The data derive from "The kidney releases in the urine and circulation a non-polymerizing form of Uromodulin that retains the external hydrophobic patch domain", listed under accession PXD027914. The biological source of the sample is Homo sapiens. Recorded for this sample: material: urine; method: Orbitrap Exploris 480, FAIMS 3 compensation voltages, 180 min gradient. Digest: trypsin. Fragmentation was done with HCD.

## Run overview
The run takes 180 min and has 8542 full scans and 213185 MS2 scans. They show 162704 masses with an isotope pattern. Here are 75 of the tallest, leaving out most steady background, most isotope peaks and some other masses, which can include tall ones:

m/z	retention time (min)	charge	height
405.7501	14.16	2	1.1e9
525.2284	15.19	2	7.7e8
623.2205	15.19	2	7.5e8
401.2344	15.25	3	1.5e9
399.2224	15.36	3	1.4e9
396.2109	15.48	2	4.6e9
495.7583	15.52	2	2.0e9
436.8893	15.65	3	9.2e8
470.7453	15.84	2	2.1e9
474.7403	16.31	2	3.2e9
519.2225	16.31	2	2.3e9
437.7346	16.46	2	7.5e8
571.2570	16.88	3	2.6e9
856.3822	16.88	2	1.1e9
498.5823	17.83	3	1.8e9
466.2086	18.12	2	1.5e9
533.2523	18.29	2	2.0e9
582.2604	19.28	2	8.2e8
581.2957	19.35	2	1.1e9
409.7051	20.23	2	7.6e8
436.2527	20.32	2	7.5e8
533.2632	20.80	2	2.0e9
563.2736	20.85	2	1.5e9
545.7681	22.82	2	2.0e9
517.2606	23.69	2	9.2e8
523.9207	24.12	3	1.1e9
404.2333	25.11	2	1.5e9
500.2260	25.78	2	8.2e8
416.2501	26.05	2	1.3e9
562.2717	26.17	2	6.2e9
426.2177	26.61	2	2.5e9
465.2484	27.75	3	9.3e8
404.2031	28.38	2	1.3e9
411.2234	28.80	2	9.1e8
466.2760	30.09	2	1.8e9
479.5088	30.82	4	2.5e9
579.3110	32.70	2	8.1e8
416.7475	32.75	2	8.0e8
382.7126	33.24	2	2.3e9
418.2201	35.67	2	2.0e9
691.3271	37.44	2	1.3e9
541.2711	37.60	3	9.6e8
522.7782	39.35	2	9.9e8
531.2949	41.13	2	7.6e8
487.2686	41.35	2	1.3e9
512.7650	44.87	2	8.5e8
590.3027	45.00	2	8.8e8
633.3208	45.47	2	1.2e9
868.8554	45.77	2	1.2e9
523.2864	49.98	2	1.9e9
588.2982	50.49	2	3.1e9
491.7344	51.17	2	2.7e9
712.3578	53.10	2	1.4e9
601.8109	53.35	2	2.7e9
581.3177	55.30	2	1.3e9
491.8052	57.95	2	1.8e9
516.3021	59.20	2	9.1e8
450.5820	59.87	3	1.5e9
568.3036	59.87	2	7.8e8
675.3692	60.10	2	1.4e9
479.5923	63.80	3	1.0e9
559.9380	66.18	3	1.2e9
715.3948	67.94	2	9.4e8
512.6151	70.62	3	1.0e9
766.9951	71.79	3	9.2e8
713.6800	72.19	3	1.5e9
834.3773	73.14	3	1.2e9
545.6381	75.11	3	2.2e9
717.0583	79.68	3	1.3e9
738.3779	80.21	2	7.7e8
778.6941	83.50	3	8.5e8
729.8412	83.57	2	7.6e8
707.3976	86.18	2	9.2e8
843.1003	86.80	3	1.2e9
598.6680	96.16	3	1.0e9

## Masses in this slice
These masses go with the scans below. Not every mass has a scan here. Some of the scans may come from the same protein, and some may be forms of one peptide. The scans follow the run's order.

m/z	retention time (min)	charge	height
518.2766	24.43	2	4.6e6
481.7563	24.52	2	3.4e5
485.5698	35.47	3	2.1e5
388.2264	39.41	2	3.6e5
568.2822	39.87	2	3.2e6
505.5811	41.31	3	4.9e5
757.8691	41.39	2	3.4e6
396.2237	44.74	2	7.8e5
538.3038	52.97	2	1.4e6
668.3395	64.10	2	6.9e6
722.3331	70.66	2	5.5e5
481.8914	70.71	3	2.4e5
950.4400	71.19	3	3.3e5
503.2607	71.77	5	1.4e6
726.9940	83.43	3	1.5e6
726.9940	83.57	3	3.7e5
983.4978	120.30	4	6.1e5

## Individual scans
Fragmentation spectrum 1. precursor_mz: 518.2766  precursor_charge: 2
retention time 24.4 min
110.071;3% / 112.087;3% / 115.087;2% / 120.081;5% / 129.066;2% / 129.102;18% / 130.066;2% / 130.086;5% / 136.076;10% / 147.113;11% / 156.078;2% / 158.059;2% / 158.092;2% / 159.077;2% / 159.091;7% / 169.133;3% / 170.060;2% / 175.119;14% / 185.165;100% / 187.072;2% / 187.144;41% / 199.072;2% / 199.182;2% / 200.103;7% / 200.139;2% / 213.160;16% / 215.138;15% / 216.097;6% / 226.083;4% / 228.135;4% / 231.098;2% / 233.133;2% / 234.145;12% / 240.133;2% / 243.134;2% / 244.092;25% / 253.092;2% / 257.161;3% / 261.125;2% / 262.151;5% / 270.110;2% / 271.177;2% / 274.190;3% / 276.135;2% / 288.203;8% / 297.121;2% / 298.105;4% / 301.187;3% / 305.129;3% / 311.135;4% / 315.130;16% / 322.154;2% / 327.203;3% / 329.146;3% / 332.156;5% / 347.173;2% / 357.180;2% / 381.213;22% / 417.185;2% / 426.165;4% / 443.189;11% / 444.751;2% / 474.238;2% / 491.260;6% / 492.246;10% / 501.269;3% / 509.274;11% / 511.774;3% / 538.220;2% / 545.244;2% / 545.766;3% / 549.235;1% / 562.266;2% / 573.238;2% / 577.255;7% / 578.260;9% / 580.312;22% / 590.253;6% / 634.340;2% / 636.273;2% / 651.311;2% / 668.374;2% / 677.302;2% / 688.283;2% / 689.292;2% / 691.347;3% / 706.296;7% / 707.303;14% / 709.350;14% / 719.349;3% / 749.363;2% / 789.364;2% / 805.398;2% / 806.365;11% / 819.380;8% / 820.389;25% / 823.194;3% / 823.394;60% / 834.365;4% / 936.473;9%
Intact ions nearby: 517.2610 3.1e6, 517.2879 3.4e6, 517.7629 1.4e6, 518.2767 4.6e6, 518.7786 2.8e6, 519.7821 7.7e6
Potential peptides:
- VINEAQFSK | 99%
Protein: Desmocollin-1 (DSC1, Q08554), a common contaminant
Assignments:
imm. F: 120.081
y(1)-18: 129.102
y(1)-17: 130.086
y(1): 147.113
a(2): 185.165
int(AQ): 200.103
int(IN-28): 200.139
b(2): 213.160
int(NE-28): 216.097
int(NE-18): 226.083
int(IN): 228.135
y(2): 234.145
int(NE): 244.092
int(QF): 276.135
int(NEA-18): 297.121
int(EAQ-18): 311.135
int(NEA): 315.130
b(3): 327.203
int(EAQ): 329.146
int(AQF): 347.173
y(3): 381.213
int(NEAQ): 443.189
y(4)-18: 491.260
y(4)-17: 492.246
y(4): 509.274
y(5): 580.312
y(6)-18: 691.347
y(6): 709.350
y(7)-17: 806.365
y(7): 823.394
y(8): 936.473

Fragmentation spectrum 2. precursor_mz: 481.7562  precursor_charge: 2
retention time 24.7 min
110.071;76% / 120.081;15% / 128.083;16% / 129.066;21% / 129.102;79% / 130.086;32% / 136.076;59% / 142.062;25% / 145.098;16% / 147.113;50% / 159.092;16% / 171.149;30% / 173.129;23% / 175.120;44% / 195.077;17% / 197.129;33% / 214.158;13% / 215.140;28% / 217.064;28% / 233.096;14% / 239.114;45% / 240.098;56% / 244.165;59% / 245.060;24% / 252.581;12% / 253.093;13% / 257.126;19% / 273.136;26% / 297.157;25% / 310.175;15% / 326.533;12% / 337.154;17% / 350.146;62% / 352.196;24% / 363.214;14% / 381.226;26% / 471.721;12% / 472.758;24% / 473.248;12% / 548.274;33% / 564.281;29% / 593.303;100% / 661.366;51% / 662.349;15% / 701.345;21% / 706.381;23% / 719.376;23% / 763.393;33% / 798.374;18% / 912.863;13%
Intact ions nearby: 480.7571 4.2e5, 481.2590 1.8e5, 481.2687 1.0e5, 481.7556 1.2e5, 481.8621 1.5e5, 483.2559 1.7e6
Potential peptides:
- QQIPDHPK | 99%
Protein: Desmocollin-1 (DSC1, Q08554), a common contaminant
Assignments:
imm. H: 110.071
y(1)-18: 129.102
y(1)-17: 130.086
y(1): 147.113
b(2)-18: 239.114
b(2)-17: 240.098
y(2): 244.165
int(DH): 253.093
b(2): 257.126
y(5)^2: 297.157
int(PDH): 350.146
b(3)-18: 352.196
y(3)-18: 363.214
y(3): 381.226
precursor-18^2: 472.758
precursor-17^2: 473.248
b(5)-18: 564.281
y(5): 593.303
b(6)-18: 701.345
y(6): 706.381
b(7)-18: 798.374

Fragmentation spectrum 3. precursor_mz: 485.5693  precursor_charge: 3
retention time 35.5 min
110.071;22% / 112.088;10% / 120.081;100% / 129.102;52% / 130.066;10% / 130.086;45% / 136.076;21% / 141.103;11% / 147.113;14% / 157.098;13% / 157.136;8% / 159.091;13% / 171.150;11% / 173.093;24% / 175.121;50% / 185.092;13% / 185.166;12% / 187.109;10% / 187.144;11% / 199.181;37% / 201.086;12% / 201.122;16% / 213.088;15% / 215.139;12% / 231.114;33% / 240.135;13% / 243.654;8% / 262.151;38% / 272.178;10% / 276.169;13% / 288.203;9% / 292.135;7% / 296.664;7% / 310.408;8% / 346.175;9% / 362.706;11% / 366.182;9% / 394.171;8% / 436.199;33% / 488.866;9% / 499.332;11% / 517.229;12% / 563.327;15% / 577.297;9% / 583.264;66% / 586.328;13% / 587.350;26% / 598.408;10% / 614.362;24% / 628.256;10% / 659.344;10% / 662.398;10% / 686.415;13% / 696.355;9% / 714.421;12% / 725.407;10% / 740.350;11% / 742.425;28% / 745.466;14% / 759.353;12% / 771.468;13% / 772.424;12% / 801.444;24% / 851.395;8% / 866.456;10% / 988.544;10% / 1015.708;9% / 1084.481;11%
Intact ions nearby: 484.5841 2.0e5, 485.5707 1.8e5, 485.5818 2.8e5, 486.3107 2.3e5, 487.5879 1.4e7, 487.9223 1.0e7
Potential peptides:
- IEKDTGDIFC(cam)TR | 99%
Protein: Desmocollin-1 (DSC1, Q08554), a common contaminant
Assignments:
imm. R-17: 112.088
imm. F: 120.081
y(1): 175.121
a(2): 215.139
y(2): 276.169
y(4)^2: 292.135
y(3): 436.199
y(4): 583.264
y(5): 696.355
b(7): 759.353
y(9): 1084.481

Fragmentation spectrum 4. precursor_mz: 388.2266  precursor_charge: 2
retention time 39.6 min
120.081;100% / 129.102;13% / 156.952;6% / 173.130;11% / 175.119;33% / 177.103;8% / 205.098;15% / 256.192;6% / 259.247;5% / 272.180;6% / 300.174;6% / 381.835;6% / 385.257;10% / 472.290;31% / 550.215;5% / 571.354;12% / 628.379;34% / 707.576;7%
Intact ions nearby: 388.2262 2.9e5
Potential peptides:
- FGVSPLR | 98%
Protein: Protein KPLCE (KPLCE, Q5T750)
Assignments:
imm. F: 120.081
y(1): 175.119
a(2): 177.103
b(2): 205.098
y(3): 385.257
y(4): 472.290
y(5): 571.354
y(6): 628.379

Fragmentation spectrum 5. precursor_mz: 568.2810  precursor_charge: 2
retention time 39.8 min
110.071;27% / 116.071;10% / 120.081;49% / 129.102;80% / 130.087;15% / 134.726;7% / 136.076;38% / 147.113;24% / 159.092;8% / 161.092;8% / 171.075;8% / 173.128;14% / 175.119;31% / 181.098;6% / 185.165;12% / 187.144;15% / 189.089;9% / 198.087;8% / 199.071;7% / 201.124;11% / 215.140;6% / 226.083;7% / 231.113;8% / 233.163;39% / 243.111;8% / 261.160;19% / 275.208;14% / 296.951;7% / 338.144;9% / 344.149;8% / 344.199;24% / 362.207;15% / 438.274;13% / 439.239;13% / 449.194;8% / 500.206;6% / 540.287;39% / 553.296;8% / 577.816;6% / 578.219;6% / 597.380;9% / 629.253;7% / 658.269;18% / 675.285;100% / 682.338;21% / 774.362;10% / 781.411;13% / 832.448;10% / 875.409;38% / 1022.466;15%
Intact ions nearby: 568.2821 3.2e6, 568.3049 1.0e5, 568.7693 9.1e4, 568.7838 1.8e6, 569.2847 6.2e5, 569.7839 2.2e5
Potential peptides:
- IFTVPENC(cam)R | 99%
Protein: Desmocollin-1 (DSC1, Q08554), a common contaminant
Assignments:
imm. F: 120.081
int(TV-28): 173.128
y(1): 175.119
int(TV): 201.124
a(2): 233.163
b(2): 261.160
y(5)^2: 338.144
b(3)-18: 344.199
b(3): 362.207
y(3): 449.194
y(5)-17: 658.269
y(5): 675.285
y(6): 774.362
y(7): 875.409
y(8): 1022.466

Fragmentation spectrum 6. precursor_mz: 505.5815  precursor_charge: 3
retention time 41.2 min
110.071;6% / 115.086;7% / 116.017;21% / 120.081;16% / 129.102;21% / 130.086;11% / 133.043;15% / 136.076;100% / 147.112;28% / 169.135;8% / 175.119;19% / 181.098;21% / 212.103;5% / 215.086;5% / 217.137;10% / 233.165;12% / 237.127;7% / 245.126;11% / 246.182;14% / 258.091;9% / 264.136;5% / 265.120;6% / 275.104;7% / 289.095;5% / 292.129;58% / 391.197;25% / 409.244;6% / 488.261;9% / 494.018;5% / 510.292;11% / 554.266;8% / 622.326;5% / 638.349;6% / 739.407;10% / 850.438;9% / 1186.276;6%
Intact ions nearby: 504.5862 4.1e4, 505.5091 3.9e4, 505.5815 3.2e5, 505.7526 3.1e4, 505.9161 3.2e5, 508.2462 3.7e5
Potential peptides:
- YQVPC(cam)QTQTYVK | 99%
Protein: Protein KPLCE (KPLCE, Q5T750)
Assignments:
y(1)-18: 129.102
y(1)-17: 130.086
imm. C(cam): 133.043
imm. Y: 136.076
y(1): 147.112
y(2): 246.182
int(PC(cam)): 258.091
a(2): 264.136
int(TY): 265.120
b(2)-17: 275.104
int(C(cam)Q): 289.095
b(2): 292.129
b(3): 391.197
y(3): 409.244
y(4): 510.292
y(9)-17^2: 554.266
y(5): 638.349
y(6): 739.407
y(7)-17: 850.438

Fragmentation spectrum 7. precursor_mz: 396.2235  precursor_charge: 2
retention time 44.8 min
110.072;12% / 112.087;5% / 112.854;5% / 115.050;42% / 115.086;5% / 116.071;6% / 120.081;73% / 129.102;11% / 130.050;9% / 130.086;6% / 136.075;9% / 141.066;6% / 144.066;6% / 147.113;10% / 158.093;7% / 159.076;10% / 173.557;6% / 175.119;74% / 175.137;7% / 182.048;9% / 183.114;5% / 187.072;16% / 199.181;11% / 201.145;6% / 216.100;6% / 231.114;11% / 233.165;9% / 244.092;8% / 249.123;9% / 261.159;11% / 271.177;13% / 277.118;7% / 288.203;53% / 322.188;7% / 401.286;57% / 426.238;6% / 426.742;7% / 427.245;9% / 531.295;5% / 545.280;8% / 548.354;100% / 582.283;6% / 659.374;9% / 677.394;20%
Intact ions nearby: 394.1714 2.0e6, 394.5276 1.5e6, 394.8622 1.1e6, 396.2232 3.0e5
Potential peptides:
- GGEFLLR | 95%
Protein: N-acylglucosamine 2-epimerase (RENBP, P51606)
Assignments:
imm. R-17: 112.087
b(2): 115.050
imm. F: 120.081
y(1)-17: 158.093
int(GE-28): 159.076
y(1): 175.119
int(GE): 187.072
a(3): 216.100
int(FL-28): 233.165
b(3): 244.092
int(EF-28): 249.123
int(FL): 261.159
y(2)-17: 271.177
int(EF): 277.118
y(2): 288.203
y(3): 401.286
y(4): 548.354
y(5): 677.394

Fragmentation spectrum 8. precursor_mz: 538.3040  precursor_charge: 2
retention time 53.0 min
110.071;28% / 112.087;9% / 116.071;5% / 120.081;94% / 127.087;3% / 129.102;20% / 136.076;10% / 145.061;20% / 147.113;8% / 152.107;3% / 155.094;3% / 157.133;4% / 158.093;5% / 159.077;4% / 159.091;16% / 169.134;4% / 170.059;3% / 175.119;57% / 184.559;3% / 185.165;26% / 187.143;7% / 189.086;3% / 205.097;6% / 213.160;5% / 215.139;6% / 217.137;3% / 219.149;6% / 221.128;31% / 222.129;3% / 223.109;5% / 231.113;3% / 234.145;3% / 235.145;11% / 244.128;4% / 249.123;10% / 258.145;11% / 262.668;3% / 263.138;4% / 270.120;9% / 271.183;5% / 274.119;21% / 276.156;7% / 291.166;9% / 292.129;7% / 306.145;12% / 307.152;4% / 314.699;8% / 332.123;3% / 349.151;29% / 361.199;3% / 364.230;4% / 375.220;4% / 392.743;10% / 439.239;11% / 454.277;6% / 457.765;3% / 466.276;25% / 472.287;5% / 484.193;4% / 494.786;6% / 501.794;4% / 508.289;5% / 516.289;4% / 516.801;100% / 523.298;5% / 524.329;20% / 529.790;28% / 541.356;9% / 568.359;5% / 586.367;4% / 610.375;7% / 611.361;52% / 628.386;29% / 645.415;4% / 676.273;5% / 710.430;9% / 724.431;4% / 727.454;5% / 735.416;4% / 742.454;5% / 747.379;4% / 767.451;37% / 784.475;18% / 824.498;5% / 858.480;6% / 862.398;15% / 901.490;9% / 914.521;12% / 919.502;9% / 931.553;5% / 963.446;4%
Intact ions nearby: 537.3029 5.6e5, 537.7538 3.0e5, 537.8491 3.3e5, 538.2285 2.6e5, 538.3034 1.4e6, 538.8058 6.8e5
Potential peptides:
- (carb)-TFGVSPLRR | 90%
Protein: Protein KPLCE (KPLCE, Q5T750)
Assignments:
imm. R-17: 112.087
imm. F: 120.081
b(1): 145.061
y(1)-17: 158.093
y(1): 175.119
int(FG): 205.097
int(GVS): 244.128
y(4)-17^2: 262.668
y(4)^2: 271.183
b(2)-18: 274.119
b(2): 292.129
y(5)^2: 314.699
b(3): 349.151
y(6)^2: 364.230
y(7)^2: 392.743
int(SPLR): 454.277
y(8)-17^2: 457.765
y(8)^2: 466.276
y(4)-17: 524.329
precursor-17^2: 529.790
y(4): 541.356
y(5)-18: 610.375
y(5)-17: 611.361
y(5): 628.386
y(6)-17: 710.430
y(6): 727.454
y(7)-17: 767.451
y(7): 784.475
b(8): 901.490
y(8)-17: 914.521
y(8): 931.553

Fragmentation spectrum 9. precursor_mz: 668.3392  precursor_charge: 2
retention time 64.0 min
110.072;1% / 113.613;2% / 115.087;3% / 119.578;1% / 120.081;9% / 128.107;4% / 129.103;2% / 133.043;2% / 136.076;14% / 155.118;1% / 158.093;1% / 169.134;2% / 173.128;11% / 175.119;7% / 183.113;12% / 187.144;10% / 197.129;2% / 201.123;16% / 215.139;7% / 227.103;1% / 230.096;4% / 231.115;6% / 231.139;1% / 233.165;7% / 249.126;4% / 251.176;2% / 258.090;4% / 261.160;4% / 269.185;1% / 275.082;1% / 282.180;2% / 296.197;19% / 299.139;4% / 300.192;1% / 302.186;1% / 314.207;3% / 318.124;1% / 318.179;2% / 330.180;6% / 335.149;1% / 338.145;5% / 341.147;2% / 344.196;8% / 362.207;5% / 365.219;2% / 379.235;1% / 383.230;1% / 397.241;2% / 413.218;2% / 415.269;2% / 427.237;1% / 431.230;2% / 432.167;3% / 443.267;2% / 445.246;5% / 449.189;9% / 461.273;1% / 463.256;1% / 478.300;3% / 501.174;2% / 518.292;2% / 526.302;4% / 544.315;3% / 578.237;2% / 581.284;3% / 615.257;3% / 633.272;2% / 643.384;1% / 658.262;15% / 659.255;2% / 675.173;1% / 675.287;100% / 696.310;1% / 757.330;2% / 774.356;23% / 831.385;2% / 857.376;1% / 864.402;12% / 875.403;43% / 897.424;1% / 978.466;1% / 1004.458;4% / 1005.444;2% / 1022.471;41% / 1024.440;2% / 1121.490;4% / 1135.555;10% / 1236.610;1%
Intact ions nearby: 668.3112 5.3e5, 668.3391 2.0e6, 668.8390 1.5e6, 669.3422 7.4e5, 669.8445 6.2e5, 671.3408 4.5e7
Compared with scan 5, this peptide measures about 200.12 Da heavier. Shared peaks include that scan's y(1), y(3), y(5), y(5)^2, y(6), y(7) and y(8). Moved by the same mass: that scan's b(2) to 461.273 (b(4) here).
Potential peptides:
- VTIFTVPENC(cam)R | 99%
Protein: Desmocollin-1 (DSC1, Q08554), a common contaminant
Assignments:
imm. F: 120.081
imm. C(cam): 133.043
y(1)-17: 158.093
int(VP-28): 169.134
a(2): 173.128
y(1): 175.119
b(2)-18: 183.113
int(TI-28): 187.144
int(VP): 197.129
b(2): 201.123
int(TI): 215.139
int(PE): 227.103
int(IF-28): 233.165
int(IF): 261.160
int(NC(cam)): 275.082
b(3)-18: 296.197
b(3): 314.207
y(2)-17: 318.124
y(2): 335.149
y(5)^2: 338.145
int(PEN): 341.147
int(TIF-18): 344.196
int(TIF): 362.207
y(3)-17: 432.167
b(4)-18: 443.267
int(FTVP): 445.246
y(3): 449.189
b(4): 461.273
int(TIFT): 463.256
int(PENC(cam)): 501.174
b(5)-18: 544.315
y(4): 578.237
b(6)-18: 643.384
y(5)-17: 658.262
y(5): 675.287
y(6)-17: 757.330
y(6): 774.356
y(7): 875.403
y(8)-18: 1004.458
y(8)-17: 1005.444
y(8): 1022.471
y(9): 1135.555
y(10): 1236.610

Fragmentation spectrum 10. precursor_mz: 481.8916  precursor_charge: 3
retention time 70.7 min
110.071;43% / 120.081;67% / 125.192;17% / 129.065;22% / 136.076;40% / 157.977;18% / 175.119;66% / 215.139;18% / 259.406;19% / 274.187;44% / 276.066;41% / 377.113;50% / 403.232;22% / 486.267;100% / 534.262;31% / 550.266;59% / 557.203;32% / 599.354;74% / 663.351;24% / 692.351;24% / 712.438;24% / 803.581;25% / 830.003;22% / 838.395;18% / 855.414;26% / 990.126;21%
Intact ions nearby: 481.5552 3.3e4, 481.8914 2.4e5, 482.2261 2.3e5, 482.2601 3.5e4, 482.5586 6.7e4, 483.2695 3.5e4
Potential peptides:
- C(cam)DTYQLIM(ox)EVR | 99%
Protein: Desmocollin-1 (DSC1, Q08554), a common contaminant
Assignments:
imm. Y: 136.076
y(1): 175.119
y(2): 274.187
b(2): 276.066
b(3): 377.113
y(3): 403.232
y(4)-64: 486.267
y(4): 550.266
y(5)-64: 599.354
y(5): 663.351
y(6)-64: 712.438

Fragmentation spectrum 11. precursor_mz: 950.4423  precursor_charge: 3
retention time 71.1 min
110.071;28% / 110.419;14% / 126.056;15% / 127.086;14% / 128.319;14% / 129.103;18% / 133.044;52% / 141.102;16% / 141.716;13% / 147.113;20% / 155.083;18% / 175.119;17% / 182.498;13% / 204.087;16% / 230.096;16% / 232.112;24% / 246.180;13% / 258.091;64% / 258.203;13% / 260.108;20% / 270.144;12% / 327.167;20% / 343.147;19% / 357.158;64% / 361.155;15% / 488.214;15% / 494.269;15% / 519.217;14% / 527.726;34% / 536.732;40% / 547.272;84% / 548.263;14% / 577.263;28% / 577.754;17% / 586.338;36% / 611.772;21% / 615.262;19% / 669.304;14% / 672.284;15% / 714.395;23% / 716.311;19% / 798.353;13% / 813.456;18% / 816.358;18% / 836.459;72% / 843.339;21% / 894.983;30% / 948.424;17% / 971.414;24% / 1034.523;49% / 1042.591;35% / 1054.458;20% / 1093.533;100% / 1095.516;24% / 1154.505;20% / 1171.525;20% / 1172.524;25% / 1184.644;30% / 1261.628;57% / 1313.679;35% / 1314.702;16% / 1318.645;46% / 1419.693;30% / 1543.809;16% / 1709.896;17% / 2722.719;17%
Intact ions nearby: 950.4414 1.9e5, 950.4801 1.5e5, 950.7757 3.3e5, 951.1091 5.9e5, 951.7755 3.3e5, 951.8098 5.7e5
Potential peptides:
- C(cam)PVPC(cam)QTQTVC(cam)VTGPAPC(cam)PTQTYVK | 99%
Protein: Protein KPLCE (KPLCE, Q5T750)
Assignments:
int(GP-28): 127.086
y(1)-18: 129.103
a(1): 133.044
y(1): 147.113
int(GP): 155.083
a(2): 230.096
int(VC(cam)-28): 232.112
y(2): 246.180
b(2): 258.091
int(VC(cam)): 260.108
int(PTQ): 327.167
b(3): 357.158
int(TVC(cam)): 361.155
y(9)^2: 547.272
y(7): 836.459
b(7): 843.339
b(8): 971.414
b(9)-18: 1054.458
y(9): 1093.533
b(10)-17: 1154.505
b(10): 1171.525
b(10) iso1: 1172.524
y(11): 1261.628
y(12): 1318.645
y(13): 1419.693

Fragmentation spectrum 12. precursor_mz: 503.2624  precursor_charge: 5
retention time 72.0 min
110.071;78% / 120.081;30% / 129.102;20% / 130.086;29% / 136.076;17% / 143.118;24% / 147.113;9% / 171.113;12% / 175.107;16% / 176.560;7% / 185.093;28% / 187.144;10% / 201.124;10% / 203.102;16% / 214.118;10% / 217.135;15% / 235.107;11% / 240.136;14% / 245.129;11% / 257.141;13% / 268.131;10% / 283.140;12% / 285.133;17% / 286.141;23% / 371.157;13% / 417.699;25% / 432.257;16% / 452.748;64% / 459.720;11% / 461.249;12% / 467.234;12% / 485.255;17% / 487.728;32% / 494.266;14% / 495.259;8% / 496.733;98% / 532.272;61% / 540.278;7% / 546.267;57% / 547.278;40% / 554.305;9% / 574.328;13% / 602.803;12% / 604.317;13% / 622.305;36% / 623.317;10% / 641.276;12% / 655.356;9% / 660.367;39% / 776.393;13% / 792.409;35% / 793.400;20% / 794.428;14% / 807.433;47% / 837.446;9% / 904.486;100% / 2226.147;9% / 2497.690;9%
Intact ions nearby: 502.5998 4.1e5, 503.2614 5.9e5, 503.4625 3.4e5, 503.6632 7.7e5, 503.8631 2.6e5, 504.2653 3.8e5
Potential peptides:
- HFSIHPDTGVITTTTPFLDREK | 99%
Protein: Desmocollin-1 (DSC1, Q08554), a common contaminant
Assignments:
imm. H: 110.071
imm. F: 120.081
y(1)-18: 129.102
y(1)-17: 130.086
y(1): 147.113
int(TT-28): 175.107
int(TT-18): 185.093
int(SI): 201.124
int(TT): 203.102
int(PF-28): 217.135
int(FS): 235.107
int(PF): 245.129
a(2): 257.141
b(2): 285.133
int(PDTG): 371.157
b(7)^2: 417.699
y(3): 432.257
y(7)^2: 452.748
b(4)-18: 467.234
b(4): 485.255
b(9)-18^2: 487.728
y(8)-18^2: 494.266
b(9)^2: 496.733
b(10)^2: 546.267
y(4): 547.278
b(11)^2: 602.803
y(10)^2: 604.317
b(5): 622.305
y(5): 660.367
y(21)^3: 792.409
y(6): 807.433
y(7): 904.486

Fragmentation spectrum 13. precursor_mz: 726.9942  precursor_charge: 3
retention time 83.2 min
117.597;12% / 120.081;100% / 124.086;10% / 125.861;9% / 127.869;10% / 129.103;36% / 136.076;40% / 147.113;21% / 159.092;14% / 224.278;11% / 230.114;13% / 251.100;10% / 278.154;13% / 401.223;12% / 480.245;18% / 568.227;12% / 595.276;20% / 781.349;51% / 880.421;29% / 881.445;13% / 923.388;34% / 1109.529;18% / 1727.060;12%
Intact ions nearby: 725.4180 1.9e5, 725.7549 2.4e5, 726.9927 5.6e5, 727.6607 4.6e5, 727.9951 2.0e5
Potential peptides:
- KDYGSQEDFTQVWN(deam)TTMK | 90%
Protein: Tetraspanin-1 (TSPAN1, O60635)
Assignments:
imm. F: 120.081
y(1)-18: 129.103
imm. Y: 136.076
y(1): 147.113
imm. W: 159.092
int(TQ): 230.114
y(2): 278.154
y(4): 480.245
y(5): 595.276
y(6): 781.349
y(7): 880.421
b(8): 923.388
y(9): 1109.529

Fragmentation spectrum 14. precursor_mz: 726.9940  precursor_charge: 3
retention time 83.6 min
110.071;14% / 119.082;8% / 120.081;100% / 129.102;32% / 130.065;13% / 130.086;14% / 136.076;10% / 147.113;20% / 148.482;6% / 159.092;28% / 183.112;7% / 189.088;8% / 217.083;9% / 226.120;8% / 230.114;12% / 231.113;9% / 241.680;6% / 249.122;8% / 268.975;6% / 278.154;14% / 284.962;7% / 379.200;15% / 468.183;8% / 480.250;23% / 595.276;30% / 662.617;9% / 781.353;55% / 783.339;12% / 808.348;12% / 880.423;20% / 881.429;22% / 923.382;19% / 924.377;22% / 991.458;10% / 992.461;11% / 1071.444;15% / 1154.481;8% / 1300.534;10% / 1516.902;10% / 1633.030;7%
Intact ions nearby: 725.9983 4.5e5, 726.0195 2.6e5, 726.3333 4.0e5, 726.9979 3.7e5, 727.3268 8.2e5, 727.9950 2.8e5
Same precursor as scan 13 and at about the same time. The peaks in common include that scan's b(8), y(1), y(2), y(4), y(5), y(6) and y(7).
Potential peptides:
- KDYGSQEDFTQVWN(deam)TTMK | 99%
Protein: Tetraspanin-1 (TSPAN1, O60635)
Assignments:
imm. F: 120.081
y(1)-18: 129.102
y(1)-17: 130.086
imm. Y: 136.076
y(1): 147.113
imm. W: 159.092
int(N(deam)T-28): 189.088
int(N(deam)T): 217.083
b(2)-18: 226.120
int(TQ): 230.114
int(FT-18): 231.113
int(FT): 249.122
y(2): 278.154
y(3): 379.200
y(4): 480.250
y(5): 595.276
y(6): 781.353
b(7): 808.348
y(7): 880.423
y(7) iso1: 881.429
b(8): 923.382
b(8) iso1: 924.377
y(8)-17: 991.458
y(8)-17 iso1: 992.461

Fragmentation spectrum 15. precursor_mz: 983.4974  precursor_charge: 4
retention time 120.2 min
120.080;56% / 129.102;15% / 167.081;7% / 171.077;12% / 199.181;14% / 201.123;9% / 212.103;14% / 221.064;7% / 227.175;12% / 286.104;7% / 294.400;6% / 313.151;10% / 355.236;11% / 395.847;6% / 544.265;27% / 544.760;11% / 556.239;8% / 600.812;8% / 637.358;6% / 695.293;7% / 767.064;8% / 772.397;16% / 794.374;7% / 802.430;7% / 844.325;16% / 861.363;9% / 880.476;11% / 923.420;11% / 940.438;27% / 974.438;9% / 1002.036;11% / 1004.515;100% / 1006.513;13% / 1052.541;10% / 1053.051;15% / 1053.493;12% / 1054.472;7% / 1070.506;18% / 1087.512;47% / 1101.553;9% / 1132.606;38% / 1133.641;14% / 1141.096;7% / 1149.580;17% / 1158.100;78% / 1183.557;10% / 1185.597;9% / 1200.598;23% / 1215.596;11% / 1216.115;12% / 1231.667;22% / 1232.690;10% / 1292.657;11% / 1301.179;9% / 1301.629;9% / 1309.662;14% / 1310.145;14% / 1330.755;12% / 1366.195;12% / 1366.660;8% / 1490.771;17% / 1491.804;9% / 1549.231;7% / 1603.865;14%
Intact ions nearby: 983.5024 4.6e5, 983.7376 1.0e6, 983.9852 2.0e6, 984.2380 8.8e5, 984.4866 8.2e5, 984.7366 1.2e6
Potential peptides:
- ILQGNENGNFIISTDPNTNEGVLC(cam)VVKPLNYEVNR | 99%
Protein: Desmocollin-1 (DSC1, Q08554), a common contaminant
Assignments:
imm. F: 120.080
a(2): 199.181
int(IS): 201.123
int(PN): 212.103
b(2): 227.175
int(PNT): 313.151
b(3): 355.236
y(20)^3: 772.397
y(6): 794.374
y(13)^2: 802.430
y(15)^2: 880.476
b(9)-17: 923.420
b(9): 940.438
y(17)^2: 1002.036
y(8): 1004.515
y(18)^2: 1052.541
y(18)^2 iso1: 1053.051
b(10)-17: 1070.506
b(10): 1087.512
y(9): 1132.606
y(20)-17^2: 1149.580
y(20)^2: 1158.100
b(11)-17: 1183.557
b(11): 1200.598
y(21)^2: 1215.596
y(10): 1231.667
y(23)^2: 1309.662
y(11): 1330.755
y(24)^2: 1366.195
y(12): 1490.771
y(13): 1603.865

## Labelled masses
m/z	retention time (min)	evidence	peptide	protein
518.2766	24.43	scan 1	VINEAQFSK	DSC1, a contaminant
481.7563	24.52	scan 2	QQIPDHPK	DSC1, a contaminant
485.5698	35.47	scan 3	IEKDTGDIFC(cam)TR	DSC1, a contaminant
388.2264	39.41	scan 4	FGVSPLR	KPLCE
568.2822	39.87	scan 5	IFTVPENC(cam)R	DSC1, a contaminant
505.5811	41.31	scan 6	YQVPC(cam)QTQTYVK	KPLCE
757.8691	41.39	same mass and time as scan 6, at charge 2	YQVPC(cam)QTQTYVK	KPLCE
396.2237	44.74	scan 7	GGEFLLR	RENBP
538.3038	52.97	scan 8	(carb)-TFGVSPLRR	KPLCE
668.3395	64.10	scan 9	VTIFTVPENC(cam)R	DSC1, a contaminant
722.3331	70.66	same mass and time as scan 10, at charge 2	C(cam)DTYQLIM(ox)EVR	DSC1, a contaminant
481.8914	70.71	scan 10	C(cam)DTYQLIM(ox)EVR	DSC1, a contaminant
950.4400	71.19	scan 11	C(cam)PVPC(cam)QTQTVC(cam)VTGPAPC(cam)PTQTYVK	KPLCE
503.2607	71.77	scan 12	HFSIHPDTGVITTTTPFLDREK	DSC1, a contaminant
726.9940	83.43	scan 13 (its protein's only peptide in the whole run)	KDYGSQEDFTQVWN(deam)TTMK	TSPAN1 (rests on one peptide)
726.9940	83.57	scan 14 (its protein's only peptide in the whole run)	KDYGSQEDFTQVWN(deam)TTMK	TSPAN1 (rests on one peptide)
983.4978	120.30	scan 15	ILQGNENGNFIISTDPNTNEGVLC(cam)VVKPLNYEVNR	DSC1, a contaminant

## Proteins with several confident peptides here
- Scans 1, 2, 3, 5, 9, 10, 12 and 15: 8 peptides of Desmocollin-1 (DSC1, Q08554), a common contaminant. These scans cover residues 187-198, 246-256, 285-325, 394-428 and 436-444 of its 894 residues.
- Scans 4, 6, 8 and 11: 4 peptides of Protein KPLCE (KPLCE, Q5T750). These scans cover residues 33-69 and 177-185 of its 250 residues.